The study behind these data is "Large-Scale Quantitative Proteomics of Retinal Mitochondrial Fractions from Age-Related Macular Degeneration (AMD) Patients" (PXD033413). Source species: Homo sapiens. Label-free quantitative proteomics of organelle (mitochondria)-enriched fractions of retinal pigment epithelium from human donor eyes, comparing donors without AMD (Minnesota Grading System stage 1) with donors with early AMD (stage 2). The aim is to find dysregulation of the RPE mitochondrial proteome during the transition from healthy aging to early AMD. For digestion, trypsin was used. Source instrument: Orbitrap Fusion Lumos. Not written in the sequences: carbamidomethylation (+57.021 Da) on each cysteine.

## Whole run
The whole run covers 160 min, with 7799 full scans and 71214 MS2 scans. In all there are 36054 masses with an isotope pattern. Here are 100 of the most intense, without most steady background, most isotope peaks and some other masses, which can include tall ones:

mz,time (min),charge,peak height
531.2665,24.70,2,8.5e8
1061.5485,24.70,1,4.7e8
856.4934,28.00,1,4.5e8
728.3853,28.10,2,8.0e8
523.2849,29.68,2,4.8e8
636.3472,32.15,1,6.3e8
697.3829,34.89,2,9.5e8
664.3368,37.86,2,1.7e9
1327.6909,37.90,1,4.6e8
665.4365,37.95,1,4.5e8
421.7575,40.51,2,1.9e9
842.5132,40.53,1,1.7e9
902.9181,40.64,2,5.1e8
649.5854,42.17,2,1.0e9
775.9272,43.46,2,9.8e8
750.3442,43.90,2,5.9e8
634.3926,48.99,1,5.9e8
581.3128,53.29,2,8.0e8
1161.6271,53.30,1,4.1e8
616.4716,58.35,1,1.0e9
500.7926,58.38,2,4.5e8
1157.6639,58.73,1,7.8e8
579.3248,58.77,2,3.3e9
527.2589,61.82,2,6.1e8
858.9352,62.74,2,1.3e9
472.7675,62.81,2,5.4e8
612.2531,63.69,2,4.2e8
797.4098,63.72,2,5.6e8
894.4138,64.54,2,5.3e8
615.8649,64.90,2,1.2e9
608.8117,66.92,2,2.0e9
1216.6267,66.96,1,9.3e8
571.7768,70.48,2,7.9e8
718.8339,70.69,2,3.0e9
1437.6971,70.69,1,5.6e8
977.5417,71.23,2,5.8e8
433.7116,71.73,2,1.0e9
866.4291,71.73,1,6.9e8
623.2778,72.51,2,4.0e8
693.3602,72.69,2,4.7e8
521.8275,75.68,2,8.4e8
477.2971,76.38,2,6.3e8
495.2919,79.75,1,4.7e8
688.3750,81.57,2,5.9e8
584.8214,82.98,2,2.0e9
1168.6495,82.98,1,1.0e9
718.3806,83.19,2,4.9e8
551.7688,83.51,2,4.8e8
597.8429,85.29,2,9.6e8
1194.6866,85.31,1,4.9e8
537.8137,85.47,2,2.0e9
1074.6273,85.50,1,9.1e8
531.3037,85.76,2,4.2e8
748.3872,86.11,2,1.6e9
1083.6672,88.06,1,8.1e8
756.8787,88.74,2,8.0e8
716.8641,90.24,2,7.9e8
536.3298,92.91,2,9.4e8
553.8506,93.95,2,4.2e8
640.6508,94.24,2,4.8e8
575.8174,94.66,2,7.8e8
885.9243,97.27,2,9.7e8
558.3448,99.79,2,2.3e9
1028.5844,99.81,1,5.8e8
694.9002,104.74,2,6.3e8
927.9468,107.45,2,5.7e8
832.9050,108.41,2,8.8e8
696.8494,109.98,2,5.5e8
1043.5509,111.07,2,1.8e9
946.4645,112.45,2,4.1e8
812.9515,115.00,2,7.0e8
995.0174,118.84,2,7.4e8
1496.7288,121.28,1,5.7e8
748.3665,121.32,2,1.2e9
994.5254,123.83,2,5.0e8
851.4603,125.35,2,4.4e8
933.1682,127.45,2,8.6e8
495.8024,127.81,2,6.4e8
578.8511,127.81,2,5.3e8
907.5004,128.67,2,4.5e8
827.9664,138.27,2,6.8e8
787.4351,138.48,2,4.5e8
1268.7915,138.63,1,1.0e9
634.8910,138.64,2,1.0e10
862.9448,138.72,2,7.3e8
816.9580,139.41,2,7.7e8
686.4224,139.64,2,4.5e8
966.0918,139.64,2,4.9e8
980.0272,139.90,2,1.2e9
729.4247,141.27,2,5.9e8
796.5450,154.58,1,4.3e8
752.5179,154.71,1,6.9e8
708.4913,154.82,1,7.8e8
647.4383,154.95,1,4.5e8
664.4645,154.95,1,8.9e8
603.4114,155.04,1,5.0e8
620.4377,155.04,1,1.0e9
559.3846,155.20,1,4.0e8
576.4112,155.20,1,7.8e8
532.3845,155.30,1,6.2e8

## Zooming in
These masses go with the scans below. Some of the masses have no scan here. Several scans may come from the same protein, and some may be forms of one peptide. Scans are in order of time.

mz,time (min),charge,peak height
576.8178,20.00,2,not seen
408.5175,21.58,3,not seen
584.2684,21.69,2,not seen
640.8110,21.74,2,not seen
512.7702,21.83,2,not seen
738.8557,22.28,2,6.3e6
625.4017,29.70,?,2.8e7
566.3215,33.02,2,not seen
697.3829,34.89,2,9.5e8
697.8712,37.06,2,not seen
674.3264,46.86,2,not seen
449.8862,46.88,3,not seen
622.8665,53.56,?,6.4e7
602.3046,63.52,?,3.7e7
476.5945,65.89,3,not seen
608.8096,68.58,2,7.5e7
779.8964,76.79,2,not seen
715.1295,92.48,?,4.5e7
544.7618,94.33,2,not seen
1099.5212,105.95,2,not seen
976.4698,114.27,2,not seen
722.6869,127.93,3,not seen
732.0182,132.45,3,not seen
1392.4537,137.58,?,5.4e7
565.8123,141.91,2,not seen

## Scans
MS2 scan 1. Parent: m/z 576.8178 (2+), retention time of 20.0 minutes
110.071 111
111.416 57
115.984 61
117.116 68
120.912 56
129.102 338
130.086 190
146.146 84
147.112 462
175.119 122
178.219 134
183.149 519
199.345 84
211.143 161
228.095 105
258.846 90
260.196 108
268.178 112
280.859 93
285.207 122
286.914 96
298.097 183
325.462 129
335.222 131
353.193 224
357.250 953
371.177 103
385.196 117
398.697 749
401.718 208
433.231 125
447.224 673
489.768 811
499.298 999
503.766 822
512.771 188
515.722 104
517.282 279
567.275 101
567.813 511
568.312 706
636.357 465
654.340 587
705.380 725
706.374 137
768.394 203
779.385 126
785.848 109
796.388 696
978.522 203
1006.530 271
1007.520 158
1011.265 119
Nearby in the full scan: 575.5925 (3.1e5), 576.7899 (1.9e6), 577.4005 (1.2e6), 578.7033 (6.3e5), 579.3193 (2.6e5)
Assignments:
ion	m/z
y1 +K	147.11
y2 +I	260.20
y3 +P	357.25
y4 +C	517.28
y5 +H	654.34
y8++ +RVD	512.77
b4	499.30
b5 +H	636.36
b6 +C	796.39
b6++	398.70
b7++ +P	447.22
b8 +I	1006.53
b8++	503.77
y1-H2O	129.10
y1-NH3	130.09
b2-NH3	268.18
a6	768.39
parent-H2O++	567.81
int(PI-CO)	183.15
int(PI)	211.14
int(HC)	298.10
int(CPI)	371.18
immonium H	110.07
parent-H2O++ isotope	568.31
Possible identities:
1) KRVDHCPIK 0.99

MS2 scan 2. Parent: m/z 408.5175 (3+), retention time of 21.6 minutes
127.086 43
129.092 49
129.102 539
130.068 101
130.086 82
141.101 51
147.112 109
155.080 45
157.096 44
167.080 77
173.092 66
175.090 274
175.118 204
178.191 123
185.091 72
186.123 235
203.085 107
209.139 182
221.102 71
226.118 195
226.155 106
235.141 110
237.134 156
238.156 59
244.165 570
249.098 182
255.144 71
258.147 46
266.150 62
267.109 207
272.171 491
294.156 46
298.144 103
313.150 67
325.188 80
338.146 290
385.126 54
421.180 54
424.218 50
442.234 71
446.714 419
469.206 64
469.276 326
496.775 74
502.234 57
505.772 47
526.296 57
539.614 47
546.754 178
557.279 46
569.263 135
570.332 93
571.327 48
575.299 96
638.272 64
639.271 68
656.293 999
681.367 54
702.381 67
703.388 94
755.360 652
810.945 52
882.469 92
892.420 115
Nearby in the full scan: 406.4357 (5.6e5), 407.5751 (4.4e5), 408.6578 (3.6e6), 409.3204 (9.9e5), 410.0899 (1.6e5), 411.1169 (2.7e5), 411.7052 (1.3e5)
Assignments:
ion	m/z
y1 +R	175.12
y2 +P	272.17
y4 +CH	569.26
y5 +S	656.29
y6 +V	755.36
y7 +H	892.42
y7++	446.71
y7+++	298.14
y9++ +AE	546.75
b2 +MA	203.09
y2-NH3	255.14
y5-NH3	639.27
y8-H2O++	502.23
a2	175.09
int(HV-CO)	209.14
int(HV)	237.13
int(EH-H2O)	249.10
int(EH)	267.11
int(AEH)	338.15
int(SCH)	385.13
Possible identities:
1) MAEHVSCHPR 0.99

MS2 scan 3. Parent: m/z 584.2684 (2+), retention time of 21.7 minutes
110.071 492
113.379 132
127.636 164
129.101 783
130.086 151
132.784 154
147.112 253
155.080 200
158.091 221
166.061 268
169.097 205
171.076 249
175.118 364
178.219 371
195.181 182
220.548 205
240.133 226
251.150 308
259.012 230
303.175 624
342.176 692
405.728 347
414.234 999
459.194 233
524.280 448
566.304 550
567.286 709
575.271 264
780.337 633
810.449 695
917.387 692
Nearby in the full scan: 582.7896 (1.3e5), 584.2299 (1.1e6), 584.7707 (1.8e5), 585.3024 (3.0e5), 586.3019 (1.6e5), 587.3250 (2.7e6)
Assignments:
ion	m/z
y1 +R	175.12
y2 +Q	303.18
y7	780.34
y8 +H	917.39
y8++	459.19
b2 +IH	251.15
y1-NH3	158.09
parent-H2O++	575.27
immonium H	110.07
Possible identities:
1) IHHSGSMDQR 0.70

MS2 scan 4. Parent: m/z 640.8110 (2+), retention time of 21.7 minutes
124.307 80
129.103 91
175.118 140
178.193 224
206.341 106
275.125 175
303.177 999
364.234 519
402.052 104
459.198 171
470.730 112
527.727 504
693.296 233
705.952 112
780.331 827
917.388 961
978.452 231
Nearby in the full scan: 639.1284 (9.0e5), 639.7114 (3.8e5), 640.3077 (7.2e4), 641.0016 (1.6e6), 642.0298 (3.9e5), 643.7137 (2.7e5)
Assignments:
ion	m/z
y1 +R	175.12
y2 +Q	303.18
y6	693.30
y7 +S	780.33
y8 +H	917.39
y8++	459.20
y9++ +H	527.73
b3 +IIH	364.23
b9	978.45
int(HH)	275.13
Possible identities:
1) IIHHSGSMDQR 0.99

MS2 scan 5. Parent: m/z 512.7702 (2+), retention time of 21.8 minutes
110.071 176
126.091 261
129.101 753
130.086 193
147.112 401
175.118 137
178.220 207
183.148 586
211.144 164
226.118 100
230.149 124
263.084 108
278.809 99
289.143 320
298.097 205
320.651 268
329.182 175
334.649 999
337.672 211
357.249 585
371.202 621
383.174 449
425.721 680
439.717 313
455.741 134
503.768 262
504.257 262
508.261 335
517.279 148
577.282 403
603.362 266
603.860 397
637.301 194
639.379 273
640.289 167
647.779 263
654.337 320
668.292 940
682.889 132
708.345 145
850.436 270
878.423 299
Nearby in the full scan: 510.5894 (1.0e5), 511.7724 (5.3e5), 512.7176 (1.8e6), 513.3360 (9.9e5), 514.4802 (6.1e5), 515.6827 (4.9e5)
Against scan 1, this peptide measures about 128.10 Da lighter. Recurring here: that scan's y1, y3, y4 and y5. Shifted by that mass, divided by the ion's charge: that scan's b4 to 371.20 (b3 here), b5 to 508.26 (b4 here), b6 to 668.29 (b5 here), b6++ to 334.65 (b5++ here), b7++ to 383.17 (b6++ here).
Assignments:
ion	m/z
y1 +K	147.11
y3 +PI	357.25
y4 +C	517.28
y5 +H	654.34
b3 +RVD	371.20
b4 +H	508.26
b5 +C	668.29
b5++	334.65
b6++ +P	383.17
b7 +I	878.42
b7++	439.72
y1-H2O	129.10
y1-NH3	130.09
a7	850.44
parent-H2O++	503.77
parent-NH3++	504.26
int(PI-CO)	183.15
int(PI)	211.14
int(HC)	298.10
immonium H	110.07
Possible identities:
1) RVDHCPIK 0.99

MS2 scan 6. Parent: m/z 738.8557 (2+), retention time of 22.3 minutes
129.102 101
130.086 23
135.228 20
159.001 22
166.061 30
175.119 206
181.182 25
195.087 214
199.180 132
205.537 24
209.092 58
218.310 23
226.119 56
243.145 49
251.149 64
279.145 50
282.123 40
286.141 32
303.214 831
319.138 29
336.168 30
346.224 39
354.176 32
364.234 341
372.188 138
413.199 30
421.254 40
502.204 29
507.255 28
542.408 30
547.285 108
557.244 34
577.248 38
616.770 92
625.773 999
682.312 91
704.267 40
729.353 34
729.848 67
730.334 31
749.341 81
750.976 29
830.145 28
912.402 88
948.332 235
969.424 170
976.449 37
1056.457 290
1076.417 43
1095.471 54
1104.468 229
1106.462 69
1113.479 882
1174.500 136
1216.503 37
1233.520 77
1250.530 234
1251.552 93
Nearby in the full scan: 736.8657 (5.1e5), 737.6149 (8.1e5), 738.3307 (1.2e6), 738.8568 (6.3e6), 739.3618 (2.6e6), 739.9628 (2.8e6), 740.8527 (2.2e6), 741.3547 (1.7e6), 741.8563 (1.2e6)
Assignments:
ion	m/z
y1 +R	175.12
y2 +K	303.21
y4 +ED	547.29
y6 +SD	749.34
y7 +Y	912.40
y8 +G	969.42
y9 +S	1056.46
y10 +G	1113.48
y10++	557.24
y11 +H	1250.53
y11++	625.77
y12++ +I	682.31
b3 +IIH	364.23
b4 +G	421.25
b11	1174.50
y10-H2O	1095.47
y11-NH3	1233.52
y11-H2O++	616.77
b3-H2O	346.22
a2	199.18
parent-H2O++	729.85
int(HG)	195.09
int(IH)	251.15
Possible identities:
1) IIHGSGYSDEDKR 0.95

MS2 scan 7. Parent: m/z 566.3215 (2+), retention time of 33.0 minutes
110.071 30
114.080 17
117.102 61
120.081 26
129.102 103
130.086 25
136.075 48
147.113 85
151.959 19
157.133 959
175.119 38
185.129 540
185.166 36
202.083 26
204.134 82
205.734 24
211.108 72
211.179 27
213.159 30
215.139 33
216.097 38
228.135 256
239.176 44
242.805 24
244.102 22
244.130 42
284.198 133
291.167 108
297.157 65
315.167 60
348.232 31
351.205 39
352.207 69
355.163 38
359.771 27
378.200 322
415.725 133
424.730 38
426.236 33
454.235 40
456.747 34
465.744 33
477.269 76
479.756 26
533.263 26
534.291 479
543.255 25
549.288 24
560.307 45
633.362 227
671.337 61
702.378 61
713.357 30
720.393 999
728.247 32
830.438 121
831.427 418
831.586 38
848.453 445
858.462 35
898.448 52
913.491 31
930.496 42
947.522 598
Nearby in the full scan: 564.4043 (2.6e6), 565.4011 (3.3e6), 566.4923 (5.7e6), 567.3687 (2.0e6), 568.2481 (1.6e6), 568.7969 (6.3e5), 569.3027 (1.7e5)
Assignments:
ion	m/z
y1 +K	147.11
y2 +G	204.13
y3 +S	291.17
y4 +S	378.20
y5 +V	477.27
y6 +G	534.29
y7 +V	633.36
y8 +S	720.39
y9 +Q	848.45
y9++	424.73
y10 +V	947.52
b2 +AI	185.13
b3 +V	284.20
y1-H2O	129.10
y1-NH3	130.09
y8-H2O	702.38
y9-H2O	830.44
y9-NH3	831.43
y9-H2O++	415.73
y10-NH3	930.50
y10-NH3++	465.74
a2	157.13
int(IV-CO)	185.17
int(IV)	213.16
int(QS)	216.10
int(VQ)	228.14
int(SVG)	244.13
int(VQS-H2O)	297.16
int(VQS)	315.17
Possible identities:
1) AIVQSVGVSSGK 0.99

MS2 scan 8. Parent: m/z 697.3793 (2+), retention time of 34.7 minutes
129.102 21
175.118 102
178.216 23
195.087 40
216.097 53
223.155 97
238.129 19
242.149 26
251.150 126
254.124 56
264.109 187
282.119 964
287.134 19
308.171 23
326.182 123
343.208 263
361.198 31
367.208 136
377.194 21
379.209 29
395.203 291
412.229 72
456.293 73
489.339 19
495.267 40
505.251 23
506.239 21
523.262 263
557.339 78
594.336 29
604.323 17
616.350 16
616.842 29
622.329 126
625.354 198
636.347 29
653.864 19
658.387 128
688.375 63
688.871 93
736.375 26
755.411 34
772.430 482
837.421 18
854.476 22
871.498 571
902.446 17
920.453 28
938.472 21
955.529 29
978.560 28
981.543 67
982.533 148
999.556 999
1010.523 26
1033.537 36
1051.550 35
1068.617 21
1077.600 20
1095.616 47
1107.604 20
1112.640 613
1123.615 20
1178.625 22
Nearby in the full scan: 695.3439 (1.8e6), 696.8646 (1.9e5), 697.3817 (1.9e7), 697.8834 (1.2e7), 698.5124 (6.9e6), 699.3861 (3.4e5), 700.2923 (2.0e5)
Assignments:
ion	m/z
y1 +R	175.12
y3 +PA	343.21
y4 +L	456.29
y5 +T	557.34
y6 +T	658.39
y7 +N	772.43
y8 +V	871.50
y9 +Q	999.56
y10 +L	1112.64
y11++ +H	625.35
y12++ +G	653.86
b3 +SGH	282.12
b4 +L	395.20
b5 +Q	523.26
b6 +V	622.33
b7 +N	736.38
b8 +T	837.42
b9 +T	938.47
b10 +L	1051.55
y3-NH3	326.18
y7-NH3	755.41
y8-NH3	854.48
y9-H2O	981.54
y9-NH3	982.53
y10-NH3	1095.62
y11-H2O++	616.35
y11-NH3++	616.84
b3-H2O	264.11
b4-H2O	377.19
b5-H2O	505.25
b5-NH3	506.24
b6-H2O	604.32
b9-H2O	920.45
b10-H2O	1033.54
a3	254.12
a4	367.21
a5	495.27
a6	594.34
parent-H2O++	688.38
parent-NH3++	688.87
int(GH)	195.09
int(NT)	216.10
int(HL-CO)	223.16
int(LQ)	242.15
int(HL)	251.15
int(GHL)	308.17
int(HLQ)	379.21
Possible identities:
1) SGHLQVNTTLPAR 0.99

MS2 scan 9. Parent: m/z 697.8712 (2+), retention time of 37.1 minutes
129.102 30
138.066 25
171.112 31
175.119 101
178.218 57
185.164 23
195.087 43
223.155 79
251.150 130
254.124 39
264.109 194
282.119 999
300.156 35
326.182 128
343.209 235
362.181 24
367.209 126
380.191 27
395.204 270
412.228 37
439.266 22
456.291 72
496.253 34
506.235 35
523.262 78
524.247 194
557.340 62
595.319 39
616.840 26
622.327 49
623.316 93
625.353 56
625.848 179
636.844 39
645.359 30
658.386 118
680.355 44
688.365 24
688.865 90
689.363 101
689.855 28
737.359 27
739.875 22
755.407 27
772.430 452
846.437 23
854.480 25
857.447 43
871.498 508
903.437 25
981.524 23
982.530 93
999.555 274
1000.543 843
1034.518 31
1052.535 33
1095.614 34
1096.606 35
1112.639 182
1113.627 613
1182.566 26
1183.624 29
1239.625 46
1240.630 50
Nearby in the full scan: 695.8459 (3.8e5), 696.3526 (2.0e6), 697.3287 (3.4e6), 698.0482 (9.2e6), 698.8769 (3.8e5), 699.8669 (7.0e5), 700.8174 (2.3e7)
Against scan 8, this peptide measures about 0.98 Da heavier. The peaks in common include that scan's b4, y1, y3, y4, y5, y6, y7 and y8. Shifted by that mass: scan 8's b5 to 524.25, b6 to 623.32, b7 to 737.36, b10 to 1052.54, y9 to 1000.54.
Assignments:
ion	m/z
y1 +R	175.12
y3 +PA	343.21
y4 +L	456.29
y5 +T	557.34
y6 +T	658.39
y7 +N	772.43
y8 +V	871.50
y9 +Q(deam)	1000.54
y10 +L	1113.63
y11++ +H	625.85
b3 +SGH	282.12
b4 +L	395.20
b5 +Q(deam)	524.25
b6 +V	623.32
b7 +N	737.36
b10 +TTL	1052.54
y3-NH3	326.18
y4-NH3	439.27
y7-NH3	755.41
y8-NH3	854.48
y9-H2O	982.53
y10-H2O	1095.61
y10-NH3	1096.61
y11-H2O++	616.84
b3-H2O	264.11
b5-H2O	506.24
b10-H2O	1034.52
a3	254.12
a4	367.21
a5	496.25
a6	595.32
parent-H2O++	688.87
parent-NH3++	689.36
int(GH)	195.09
int(HL-CO)	223.16
int(HL)	251.15
int(HLQ(deam))	380.19
Possible identities:
1) SGHLQ(deam)VNTTLPAR 0.99

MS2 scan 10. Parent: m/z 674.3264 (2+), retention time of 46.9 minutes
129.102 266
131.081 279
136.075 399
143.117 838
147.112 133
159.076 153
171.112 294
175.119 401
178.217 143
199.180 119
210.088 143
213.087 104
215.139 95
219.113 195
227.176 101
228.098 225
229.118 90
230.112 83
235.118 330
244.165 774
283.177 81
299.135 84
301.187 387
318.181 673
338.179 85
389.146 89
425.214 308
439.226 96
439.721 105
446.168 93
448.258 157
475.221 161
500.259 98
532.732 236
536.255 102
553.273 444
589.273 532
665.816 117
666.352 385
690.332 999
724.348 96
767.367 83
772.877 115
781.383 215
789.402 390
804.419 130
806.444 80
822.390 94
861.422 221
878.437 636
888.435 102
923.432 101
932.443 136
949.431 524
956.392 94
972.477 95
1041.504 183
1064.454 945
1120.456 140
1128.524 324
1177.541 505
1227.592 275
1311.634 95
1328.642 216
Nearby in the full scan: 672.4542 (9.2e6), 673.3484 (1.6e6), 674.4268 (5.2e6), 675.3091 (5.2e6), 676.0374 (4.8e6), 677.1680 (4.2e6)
Assignments:
ion	m/z
y1 +R	175.12
y2 +Y	338.18
y3 +S	425.21
y4 +Q	553.27
y5 +H	690.33
y6 +V	789.40
y7 +C	949.43
y7++	475.22
y8 +D	1064.45
y8++	532.73
y9 +L	1177.54
y9++	589.27
b2 +GI	171.11
b8	923.43
a2	143.12
parent-NH3++	665.82
int(IL-CO)	199.18
int(IL)	227.18
int(LD)	229.12
int(LDC)	389.15
immonium Y	136.08
Possible identities:
1) GILDCVHQSYR 0.99

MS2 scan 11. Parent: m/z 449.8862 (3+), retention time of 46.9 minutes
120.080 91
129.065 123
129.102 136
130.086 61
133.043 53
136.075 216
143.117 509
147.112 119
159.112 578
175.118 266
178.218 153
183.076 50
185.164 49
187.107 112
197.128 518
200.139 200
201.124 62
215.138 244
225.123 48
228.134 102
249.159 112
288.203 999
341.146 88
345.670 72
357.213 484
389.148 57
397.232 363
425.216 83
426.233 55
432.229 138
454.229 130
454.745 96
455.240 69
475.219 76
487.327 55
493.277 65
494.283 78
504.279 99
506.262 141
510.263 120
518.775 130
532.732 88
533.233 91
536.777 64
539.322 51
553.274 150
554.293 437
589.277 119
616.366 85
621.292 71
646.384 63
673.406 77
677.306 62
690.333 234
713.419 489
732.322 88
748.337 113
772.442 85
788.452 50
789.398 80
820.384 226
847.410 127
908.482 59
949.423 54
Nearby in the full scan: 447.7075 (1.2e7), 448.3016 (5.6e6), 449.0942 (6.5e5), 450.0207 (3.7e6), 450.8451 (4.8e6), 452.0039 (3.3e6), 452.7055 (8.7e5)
The same neutral mass as scan 10, in a different charge state and at about the same time. The peaks in common include that scan's y3, y4, y5, y6, y7, y7++, y8++ and y9++.
Assignments:
ion	m/z
y1 +R	175.12
y3 +SY	425.22
y4 +Q	553.27
y5 +H	690.33
y5++	345.67
y6 +V	789.40
y7 +C	949.42
y7++	475.22
y8++ +D	532.73
y9++ +L	589.28
a2	143.12
immonium C(cam)	133.04
immonium Y	136.08
y8++ isotope	533.23
Possible identities:
1) GILDCVHQSYR 0.99

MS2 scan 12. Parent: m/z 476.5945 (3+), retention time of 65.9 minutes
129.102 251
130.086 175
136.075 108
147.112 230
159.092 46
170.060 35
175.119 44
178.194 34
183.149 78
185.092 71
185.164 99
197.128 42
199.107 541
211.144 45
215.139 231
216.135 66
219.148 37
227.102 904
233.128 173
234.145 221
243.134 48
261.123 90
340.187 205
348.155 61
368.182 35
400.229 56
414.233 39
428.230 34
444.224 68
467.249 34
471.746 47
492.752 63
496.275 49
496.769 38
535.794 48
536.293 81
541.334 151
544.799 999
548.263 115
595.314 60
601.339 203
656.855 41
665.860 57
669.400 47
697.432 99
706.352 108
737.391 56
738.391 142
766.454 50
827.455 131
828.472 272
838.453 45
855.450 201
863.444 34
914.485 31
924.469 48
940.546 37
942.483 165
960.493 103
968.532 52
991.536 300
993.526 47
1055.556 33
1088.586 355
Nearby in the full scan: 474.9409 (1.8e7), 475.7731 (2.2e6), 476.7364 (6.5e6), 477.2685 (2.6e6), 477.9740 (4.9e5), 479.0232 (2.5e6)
Assignments:
ion	m/z
y1 +K	147.11
y2 +S	234.15
y5 +PPL	541.33
y6 +R	697.43
y7 +M	828.47
y8 +Y	991.54
y8++	496.28
y9 +P	1088.59
y9++	544.80
y10++ +L	601.34
y11++ +E	665.86
b2 +PE	227.10
b3 +L	340.19
b7++	444.22
b8++ +P	492.75
y1-H2O	129.10
y1-NH3	130.09
y2-H2O	216.14
y9-H2O++	535.79
y9-NH3++	536.29
y11-H2O++	656.86
a2	199.11
int(LP-CO)	183.15
int(LP)	211.14
int(EL-CO)	215.14
int(PY-CO)	233.13
int(EL)	243.13
int(PY)	261.12
int(PYMR)	548.26
immonium Y	136.08
Possible identities:
1) PELPYMRPPLSK 0.99

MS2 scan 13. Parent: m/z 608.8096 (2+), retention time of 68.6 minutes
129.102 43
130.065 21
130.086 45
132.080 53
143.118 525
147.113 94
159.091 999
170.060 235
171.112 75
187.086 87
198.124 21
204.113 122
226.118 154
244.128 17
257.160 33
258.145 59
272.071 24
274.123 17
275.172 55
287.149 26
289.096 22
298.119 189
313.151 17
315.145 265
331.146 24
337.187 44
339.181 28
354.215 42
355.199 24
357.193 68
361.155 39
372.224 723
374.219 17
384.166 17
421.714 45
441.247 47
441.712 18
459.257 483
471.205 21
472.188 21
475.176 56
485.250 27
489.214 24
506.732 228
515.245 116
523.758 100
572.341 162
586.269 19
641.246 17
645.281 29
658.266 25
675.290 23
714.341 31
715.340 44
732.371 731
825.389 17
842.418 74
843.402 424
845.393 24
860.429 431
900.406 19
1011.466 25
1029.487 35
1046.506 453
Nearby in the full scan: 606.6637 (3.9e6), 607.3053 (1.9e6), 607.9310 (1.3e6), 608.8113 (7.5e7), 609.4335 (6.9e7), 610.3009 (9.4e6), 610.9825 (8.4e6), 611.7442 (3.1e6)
Assignments:
ion	m/z
y1 +K	147.11
y2 +Q	275.17
y3 +P	372.22
y4 +S	459.26
y5 +L	572.34
y6 +C	732.37
y7 +Q	860.43
y8 +W	1046.51
y8++	523.76
b2 +GI	171.11
b3 +W	357.19
b4 +Q	485.25
b5 +C	645.28
b7 +LS	845.39
y1-H2O	129.10
y1-NH3	130.09
y2-H2O	257.16
y2-NH3	258.15
y3-H2O	354.22
y3-NH3	355.20
y4-H2O	441.25
y6-NH3	715.34
y7-H2O	842.42
y7-NH3	843.40
y7-H2O++	421.71
y8-NH3	1029.49
y8-NH3++	515.25
b3-H2O	339.18
a2	143.12
int(PQ-CO)	198.12
int(PQ)	226.12
int(CL)	274.12
int(WQ-CO)	287.15
int(QC)	289.10
int(SPQ)	313.15
int(WQ)	315.15
int(CLS)	361.16
int(WQC)	475.18
int(QCLS)	489.21
immonium W	159.09
Possible identities:
1) GIWQCLSPQK 0.99

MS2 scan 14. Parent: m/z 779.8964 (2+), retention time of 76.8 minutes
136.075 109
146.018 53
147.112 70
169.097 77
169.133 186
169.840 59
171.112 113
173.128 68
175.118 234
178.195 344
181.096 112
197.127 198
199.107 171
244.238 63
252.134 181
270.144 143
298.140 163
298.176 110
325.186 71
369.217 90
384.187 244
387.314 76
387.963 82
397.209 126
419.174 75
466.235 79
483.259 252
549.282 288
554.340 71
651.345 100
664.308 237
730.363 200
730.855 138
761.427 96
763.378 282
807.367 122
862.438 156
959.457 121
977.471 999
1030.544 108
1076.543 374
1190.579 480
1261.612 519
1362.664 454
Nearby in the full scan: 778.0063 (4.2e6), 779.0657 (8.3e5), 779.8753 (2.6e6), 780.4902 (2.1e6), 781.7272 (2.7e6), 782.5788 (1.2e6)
Assignments:
ion	m/z
y1 +R	175.12
y4 +LTC	549.28
y5 +D	664.31
y6 +V	763.38
y7 +V	862.44
y8 +S(fo)	977.47
y9 +V	1076.54
y10 +N	1190.58
y11 +A	1261.61
y12 +T	1362.66
y13++ +P	730.36
b2 +VP	197.13
b3 +T	298.18
b4 +A	369.22
b5 +N	483.26
y3-NH3	419.17
y8-H2O	959.46
b5-NH3	466.24
a2	169.13
int(PT-CO)	171.11
int(PT-H2O)	181.10
int(PT)	199.11
int(PTA-H2O)	252.13
int(PTA)	270.14
int(PTAN)	384.19
Possible identities:
1) VPTANVS(fo)VVDLTCR 0.90

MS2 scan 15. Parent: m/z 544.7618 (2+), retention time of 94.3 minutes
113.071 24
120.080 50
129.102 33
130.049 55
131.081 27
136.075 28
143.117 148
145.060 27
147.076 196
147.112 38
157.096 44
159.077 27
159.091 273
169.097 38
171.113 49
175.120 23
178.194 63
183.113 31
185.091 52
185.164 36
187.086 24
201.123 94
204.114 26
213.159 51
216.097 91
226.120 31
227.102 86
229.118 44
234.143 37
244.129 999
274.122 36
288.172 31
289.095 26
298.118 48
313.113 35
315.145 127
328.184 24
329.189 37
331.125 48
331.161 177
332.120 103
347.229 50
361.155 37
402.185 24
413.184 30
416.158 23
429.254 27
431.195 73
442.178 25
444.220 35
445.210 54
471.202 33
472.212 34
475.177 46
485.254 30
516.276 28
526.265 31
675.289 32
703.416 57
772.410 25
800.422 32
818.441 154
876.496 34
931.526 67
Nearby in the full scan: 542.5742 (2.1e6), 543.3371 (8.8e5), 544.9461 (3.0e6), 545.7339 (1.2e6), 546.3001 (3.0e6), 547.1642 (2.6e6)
Compared with scan 13, the neutral mass is about 128.10 Da lighter. Shared peaks include scan 13's b2 and b4. Moved by the same mass: that scan's y2 to 147.08 (y1 here), y3 to 244.13 (y2 here), y4 to 331.16 (y3 here).
Assignments:
ion	m/z
y1 +Q	147.08
y2 +P	244.13
y3 +S	331.16
b2 +GI	171.11
b4 +WQ	485.25
y1-NH3	130.05
y2-H2O	226.12
y2-NH3	227.10
a2	143.12
int(SP-CO)	157.10
int(LS-H2O)	183.11
int(SP)	185.09
int(LS)	201.12
int(CL)	274.12
int(QC)	289.10
int(WQ)	315.15
int(CLS)	361.16
int(WQC)	475.18
immonium W	159.09
Possible identities:
1) GIWQCLSPQ 0.98

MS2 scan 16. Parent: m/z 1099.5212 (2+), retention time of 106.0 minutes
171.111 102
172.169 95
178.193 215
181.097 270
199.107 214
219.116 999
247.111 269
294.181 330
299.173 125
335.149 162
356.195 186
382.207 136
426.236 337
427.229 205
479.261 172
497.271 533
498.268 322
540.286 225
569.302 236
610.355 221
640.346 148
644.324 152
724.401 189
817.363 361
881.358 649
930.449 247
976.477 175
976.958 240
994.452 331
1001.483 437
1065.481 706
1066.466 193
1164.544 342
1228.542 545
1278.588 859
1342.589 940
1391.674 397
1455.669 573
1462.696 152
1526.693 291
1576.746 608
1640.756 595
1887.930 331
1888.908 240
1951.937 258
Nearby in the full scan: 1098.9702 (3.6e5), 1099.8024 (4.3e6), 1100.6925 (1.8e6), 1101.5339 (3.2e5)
Assignments:
ion	m/z
y2 +CR	335.15
y7	881.36
y8 +L	994.45
y9 +A	1065.48
y10 +Y	1228.54
y11 +N	1342.59
y12 +I	1455.67
y14 +NA	1640.76
y17 +PTI	1951.94
y17++	976.48
b2 +M(ox)V	247.11
y7-CH4SO	817.36
y8-CH4SO	930.45
y9-CH4SO	1001.48
y10-CH4SO	1164.54
y11-CH4SO	1278.59
y12-CH4SO	1391.67
y14-CH4SO	1576.75
y17-CH4SO	1887.93
b5-H2O	540.29
a2	219.12
int(LG)	171.11
int(PT-H2O)	181.10
int(PT)	199.11
int(INA)	299.17
int(ALGN)	356.20
int(PTIN)	426.24
int(PTINA)	497.27
int(PTINAI)	610.36
Possible identities:
1) M(ox)VPTINAINYALGNEM(ox)VCR 0.99

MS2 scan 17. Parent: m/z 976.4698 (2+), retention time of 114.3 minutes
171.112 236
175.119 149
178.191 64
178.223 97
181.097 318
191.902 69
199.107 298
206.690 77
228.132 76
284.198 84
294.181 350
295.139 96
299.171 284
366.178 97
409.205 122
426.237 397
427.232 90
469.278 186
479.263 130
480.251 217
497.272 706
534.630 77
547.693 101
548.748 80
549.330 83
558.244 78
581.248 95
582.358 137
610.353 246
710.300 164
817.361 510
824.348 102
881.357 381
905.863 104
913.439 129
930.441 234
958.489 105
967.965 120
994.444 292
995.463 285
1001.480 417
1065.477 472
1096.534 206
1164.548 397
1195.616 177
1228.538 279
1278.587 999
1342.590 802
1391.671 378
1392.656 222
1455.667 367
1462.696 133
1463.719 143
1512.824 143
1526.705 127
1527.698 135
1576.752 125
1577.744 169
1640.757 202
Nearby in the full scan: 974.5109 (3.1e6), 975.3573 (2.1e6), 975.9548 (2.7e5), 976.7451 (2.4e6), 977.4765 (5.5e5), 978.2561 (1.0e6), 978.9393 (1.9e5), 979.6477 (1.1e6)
Compared with scan 16, the neutral mass is about 246.10 Da lighter. Recurring here: scan 16's y7, y8, y9, y10, y11, y12 and y14.
Assignments:
ion	m/z
y1 +R	175.12
y4 +M(ox)VC	581.25
y5 +E	710.30
y6 +N	824.35
y7 +G	881.36
y8 +L	994.44
y9 +A	1065.48
y10 +Y	1228.54
y11 +N	1342.59
y12 +I	1455.67
y13 +A	1526.71
y14 +N	1640.76
b2 +PT	199.11
b4 +IN	426.24
b5 +A	497.27
b6 +I	610.35
b9 +NYA	958.49
y7-CH4SO	817.36
y8-CH4SO	930.44
y9-CH4SO	1001.48
y10-CH4SO	1164.55
y11-CH4SO	1278.59
y12-CH4SO	1391.67
y14-CH4SO	1576.75
b2-H2O	181.10
b3-H2O	294.18
b4-NH3	409.21
b5-H2O	479.26
b5-NH3	480.25
a2	171.11
a3	284.20
a5	469.28
a6	582.36
parent-NH3++	967.97
int(IN)	228.13
int(INA)	299.17
y13 isotope	1527.70
y14-CH4SO isotope	1577.74
Possible identities:
1) PTINAINYALGNEM(ox)VCR 0.99

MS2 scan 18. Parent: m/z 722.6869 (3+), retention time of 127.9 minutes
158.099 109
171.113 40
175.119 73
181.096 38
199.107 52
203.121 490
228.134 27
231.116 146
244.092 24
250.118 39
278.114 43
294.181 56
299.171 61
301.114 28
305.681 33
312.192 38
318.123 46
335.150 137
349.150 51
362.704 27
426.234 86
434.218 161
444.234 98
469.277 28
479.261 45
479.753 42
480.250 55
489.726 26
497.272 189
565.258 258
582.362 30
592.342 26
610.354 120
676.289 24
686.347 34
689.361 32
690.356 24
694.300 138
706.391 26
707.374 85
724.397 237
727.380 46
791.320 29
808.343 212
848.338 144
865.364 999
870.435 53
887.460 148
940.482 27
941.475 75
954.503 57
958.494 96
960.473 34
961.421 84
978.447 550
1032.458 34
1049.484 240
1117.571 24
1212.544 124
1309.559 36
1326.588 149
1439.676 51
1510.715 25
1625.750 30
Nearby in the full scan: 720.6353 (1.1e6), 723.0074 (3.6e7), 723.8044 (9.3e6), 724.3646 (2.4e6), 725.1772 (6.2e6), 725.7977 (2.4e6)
Assignments:
ion	m/z
y1 +R	175.12
y2 +C	335.15
y3 +V	434.22
y4 +M	565.26
y5 +E	694.30
y6 +N	808.34
y7 +G	865.36
y8 +L	978.45
y8++	489.73
y9 +A	1049.48
y10 +Y	1212.54
y11 +N	1326.59
y12 +I	1439.68
y13 +A	1510.72
b2 +MV	231.12
b7	727.38
b9 +IN	954.50
b10 +Y	1117.57
y2-NH3	318.12
y5-H2O	676.29
y6-NH3	791.32
y7-NH3	848.34
y8-NH3	961.42
y9-NH3	1032.46
y11-NH3	1309.56
a2	203.12
int(LG)	171.11
int(PT-H2O)	181.10
int(PT)	199.11
int(IN)	228.13
int(NE)	244.09
int(NY-CO)	250.12
int(NY)	278.11
int(PTI-H2O)	294.18
int(INA)	299.17
int(GNE)	301.11
int(PTI)	312.19
int(NYA)	349.15
int(PTIN)	426.23
int(PTINA)	497.27
int(PTINAI)	610.35
Possible identities:
1) MVPTINAINYALGNEMVCR 0.99

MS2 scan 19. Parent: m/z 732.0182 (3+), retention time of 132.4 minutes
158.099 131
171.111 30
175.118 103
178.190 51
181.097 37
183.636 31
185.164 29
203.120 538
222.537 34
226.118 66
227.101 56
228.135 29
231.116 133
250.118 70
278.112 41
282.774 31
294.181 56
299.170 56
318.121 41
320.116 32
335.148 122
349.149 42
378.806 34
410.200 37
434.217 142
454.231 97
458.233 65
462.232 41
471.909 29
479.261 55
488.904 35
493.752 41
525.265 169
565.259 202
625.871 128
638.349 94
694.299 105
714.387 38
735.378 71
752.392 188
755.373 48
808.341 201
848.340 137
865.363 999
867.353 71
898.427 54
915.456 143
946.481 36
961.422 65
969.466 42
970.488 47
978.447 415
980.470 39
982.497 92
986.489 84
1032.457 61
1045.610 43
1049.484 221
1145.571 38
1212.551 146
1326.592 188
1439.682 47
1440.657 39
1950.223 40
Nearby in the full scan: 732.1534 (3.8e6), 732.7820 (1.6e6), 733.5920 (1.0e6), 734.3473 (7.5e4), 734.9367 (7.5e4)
Against scan 18, the neutral mass is about 27.99 Da heavier. The peaks in common include scan 18's y5, y6, y7, y8, y9, y10, y11 and y12. Shifted by that mass: scan 18's b7 to 755.37, b9 to 982.50, b10 to 1145.57.
Assignments:
ion	m/z
y1 +R	175.12
y2 +C	335.15
y3 +V	434.22
y4 +M	565.26
y5 +E	694.30
y6 +N	808.34
y7 +G	865.36
y8 +L	978.45
y9 +A	1049.48
y10 +Y	1212.55
y11 +N	1326.59
y12 +I	1439.68
b2 +MV	231.12
b7	755.37
b9 +IN	982.50
b10 +Y	1145.57
y2-NH3	318.12
y7-NH3	848.34
y8-NH3	961.42
y9-NH3	1032.46
a2	203.12
int(LG)	171.11
int(PT(fo))	227.10
int(IN)	228.14
int(NY-CO)	250.12
int(NY)	278.11
int(INA)	299.17
int(NYA)	349.15
int(PT(fo)IN)	454.23
int(AINY)	462.23
int(PT(fo)INA)	525.27
int(PT(fo)INAI)	638.35
Possible identities:
1) MVPT(fo)INAINYALGNEMVCR 0.80

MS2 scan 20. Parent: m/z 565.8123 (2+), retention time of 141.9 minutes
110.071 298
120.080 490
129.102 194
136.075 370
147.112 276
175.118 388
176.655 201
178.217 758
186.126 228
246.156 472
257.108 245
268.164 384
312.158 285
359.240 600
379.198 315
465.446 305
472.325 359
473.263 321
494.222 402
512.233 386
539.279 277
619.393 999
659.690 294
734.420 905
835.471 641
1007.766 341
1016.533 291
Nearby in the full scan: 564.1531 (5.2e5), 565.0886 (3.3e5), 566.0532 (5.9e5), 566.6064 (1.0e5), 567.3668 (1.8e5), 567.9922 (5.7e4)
Assignments:
ion	m/z
y1 +R	175.12
y2 +A	246.16
y3 +L	359.24
y4 +L	472.33
y5 +F	619.39
y6 +D	734.42
y7 +T	835.47
b5	512.23
b4-H2O	379.20
b5-H2O	494.22
a3	268.16
immonium F	120.08
Possible identities:
1) (pyro)-QALTDFLLAR 0.99

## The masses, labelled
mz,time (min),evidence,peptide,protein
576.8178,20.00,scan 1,KRVDHCPIK,FKBP2
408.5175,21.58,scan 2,MAEHVSCHPR,LPAR2
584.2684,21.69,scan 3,IHHSGSMDQR (uncertain),"PLCD1, if the peptide is right"
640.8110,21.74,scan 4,IIHHSGSMDQR,PLCD1
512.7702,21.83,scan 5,RVDHCPIK,FKBP2
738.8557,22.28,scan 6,IIHGSGYSDEDKR,GNAQ
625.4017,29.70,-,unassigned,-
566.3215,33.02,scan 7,AIVQSVGVSSGK,AIFM1
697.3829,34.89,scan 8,SGHLQVNTTLPAR,RGR
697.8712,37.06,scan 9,SGHLQ(deam)VNTTLPAR,RGR
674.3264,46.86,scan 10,GILDCVHQSYR,SLC25A29
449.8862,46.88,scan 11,GILDCVHQSYR,SLC25A29
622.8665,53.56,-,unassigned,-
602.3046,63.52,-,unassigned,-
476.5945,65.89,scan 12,PELPYMRPPLSK,AIFM1
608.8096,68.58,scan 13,GIWQCLSPQK,RGR
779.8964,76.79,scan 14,VPTANVS(fo)VVDLTCR,GAPDH
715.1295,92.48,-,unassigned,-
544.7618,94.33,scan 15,GIWQCLSPQ,RGR
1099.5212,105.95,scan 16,M(ox)VPTINAINYALGNEM(ox)VCR,RGR
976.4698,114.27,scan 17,PTINAINYALGNEM(ox)VCR,RGR
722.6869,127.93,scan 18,MVPTINAINYALGNEMVCR,RGR
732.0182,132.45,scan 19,MVPT(fo)INAINYALGNEMVCR (uncertain),"RGR, if the peptide is right"
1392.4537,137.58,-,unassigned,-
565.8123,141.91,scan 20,(pyro)-QALTDFLLAR,COG1

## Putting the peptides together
- Scans 1 and 5: 2 peptides of Peptidyl-prolyl cis-trans isomerase FKBP2 (FKBP2, P26885). These scans cover residues 37-45 of its 142 residues.
- Scans 7 and 12: 2 peptides of Apoptosis-inducing factor 1, mitochondrial (AIFM1, O95831). These scans cover residues 166-177 and 367-378 of its 613 residues.
- Scans 8, 9, 13, 15, 16, 17 and 18: 5 peptides of RPE-retinal G protein-coupled receptor (RGR, P47804). These scans cover residues 206-218 and 256-284 of its 291 residues. Scan 19 may belong here too.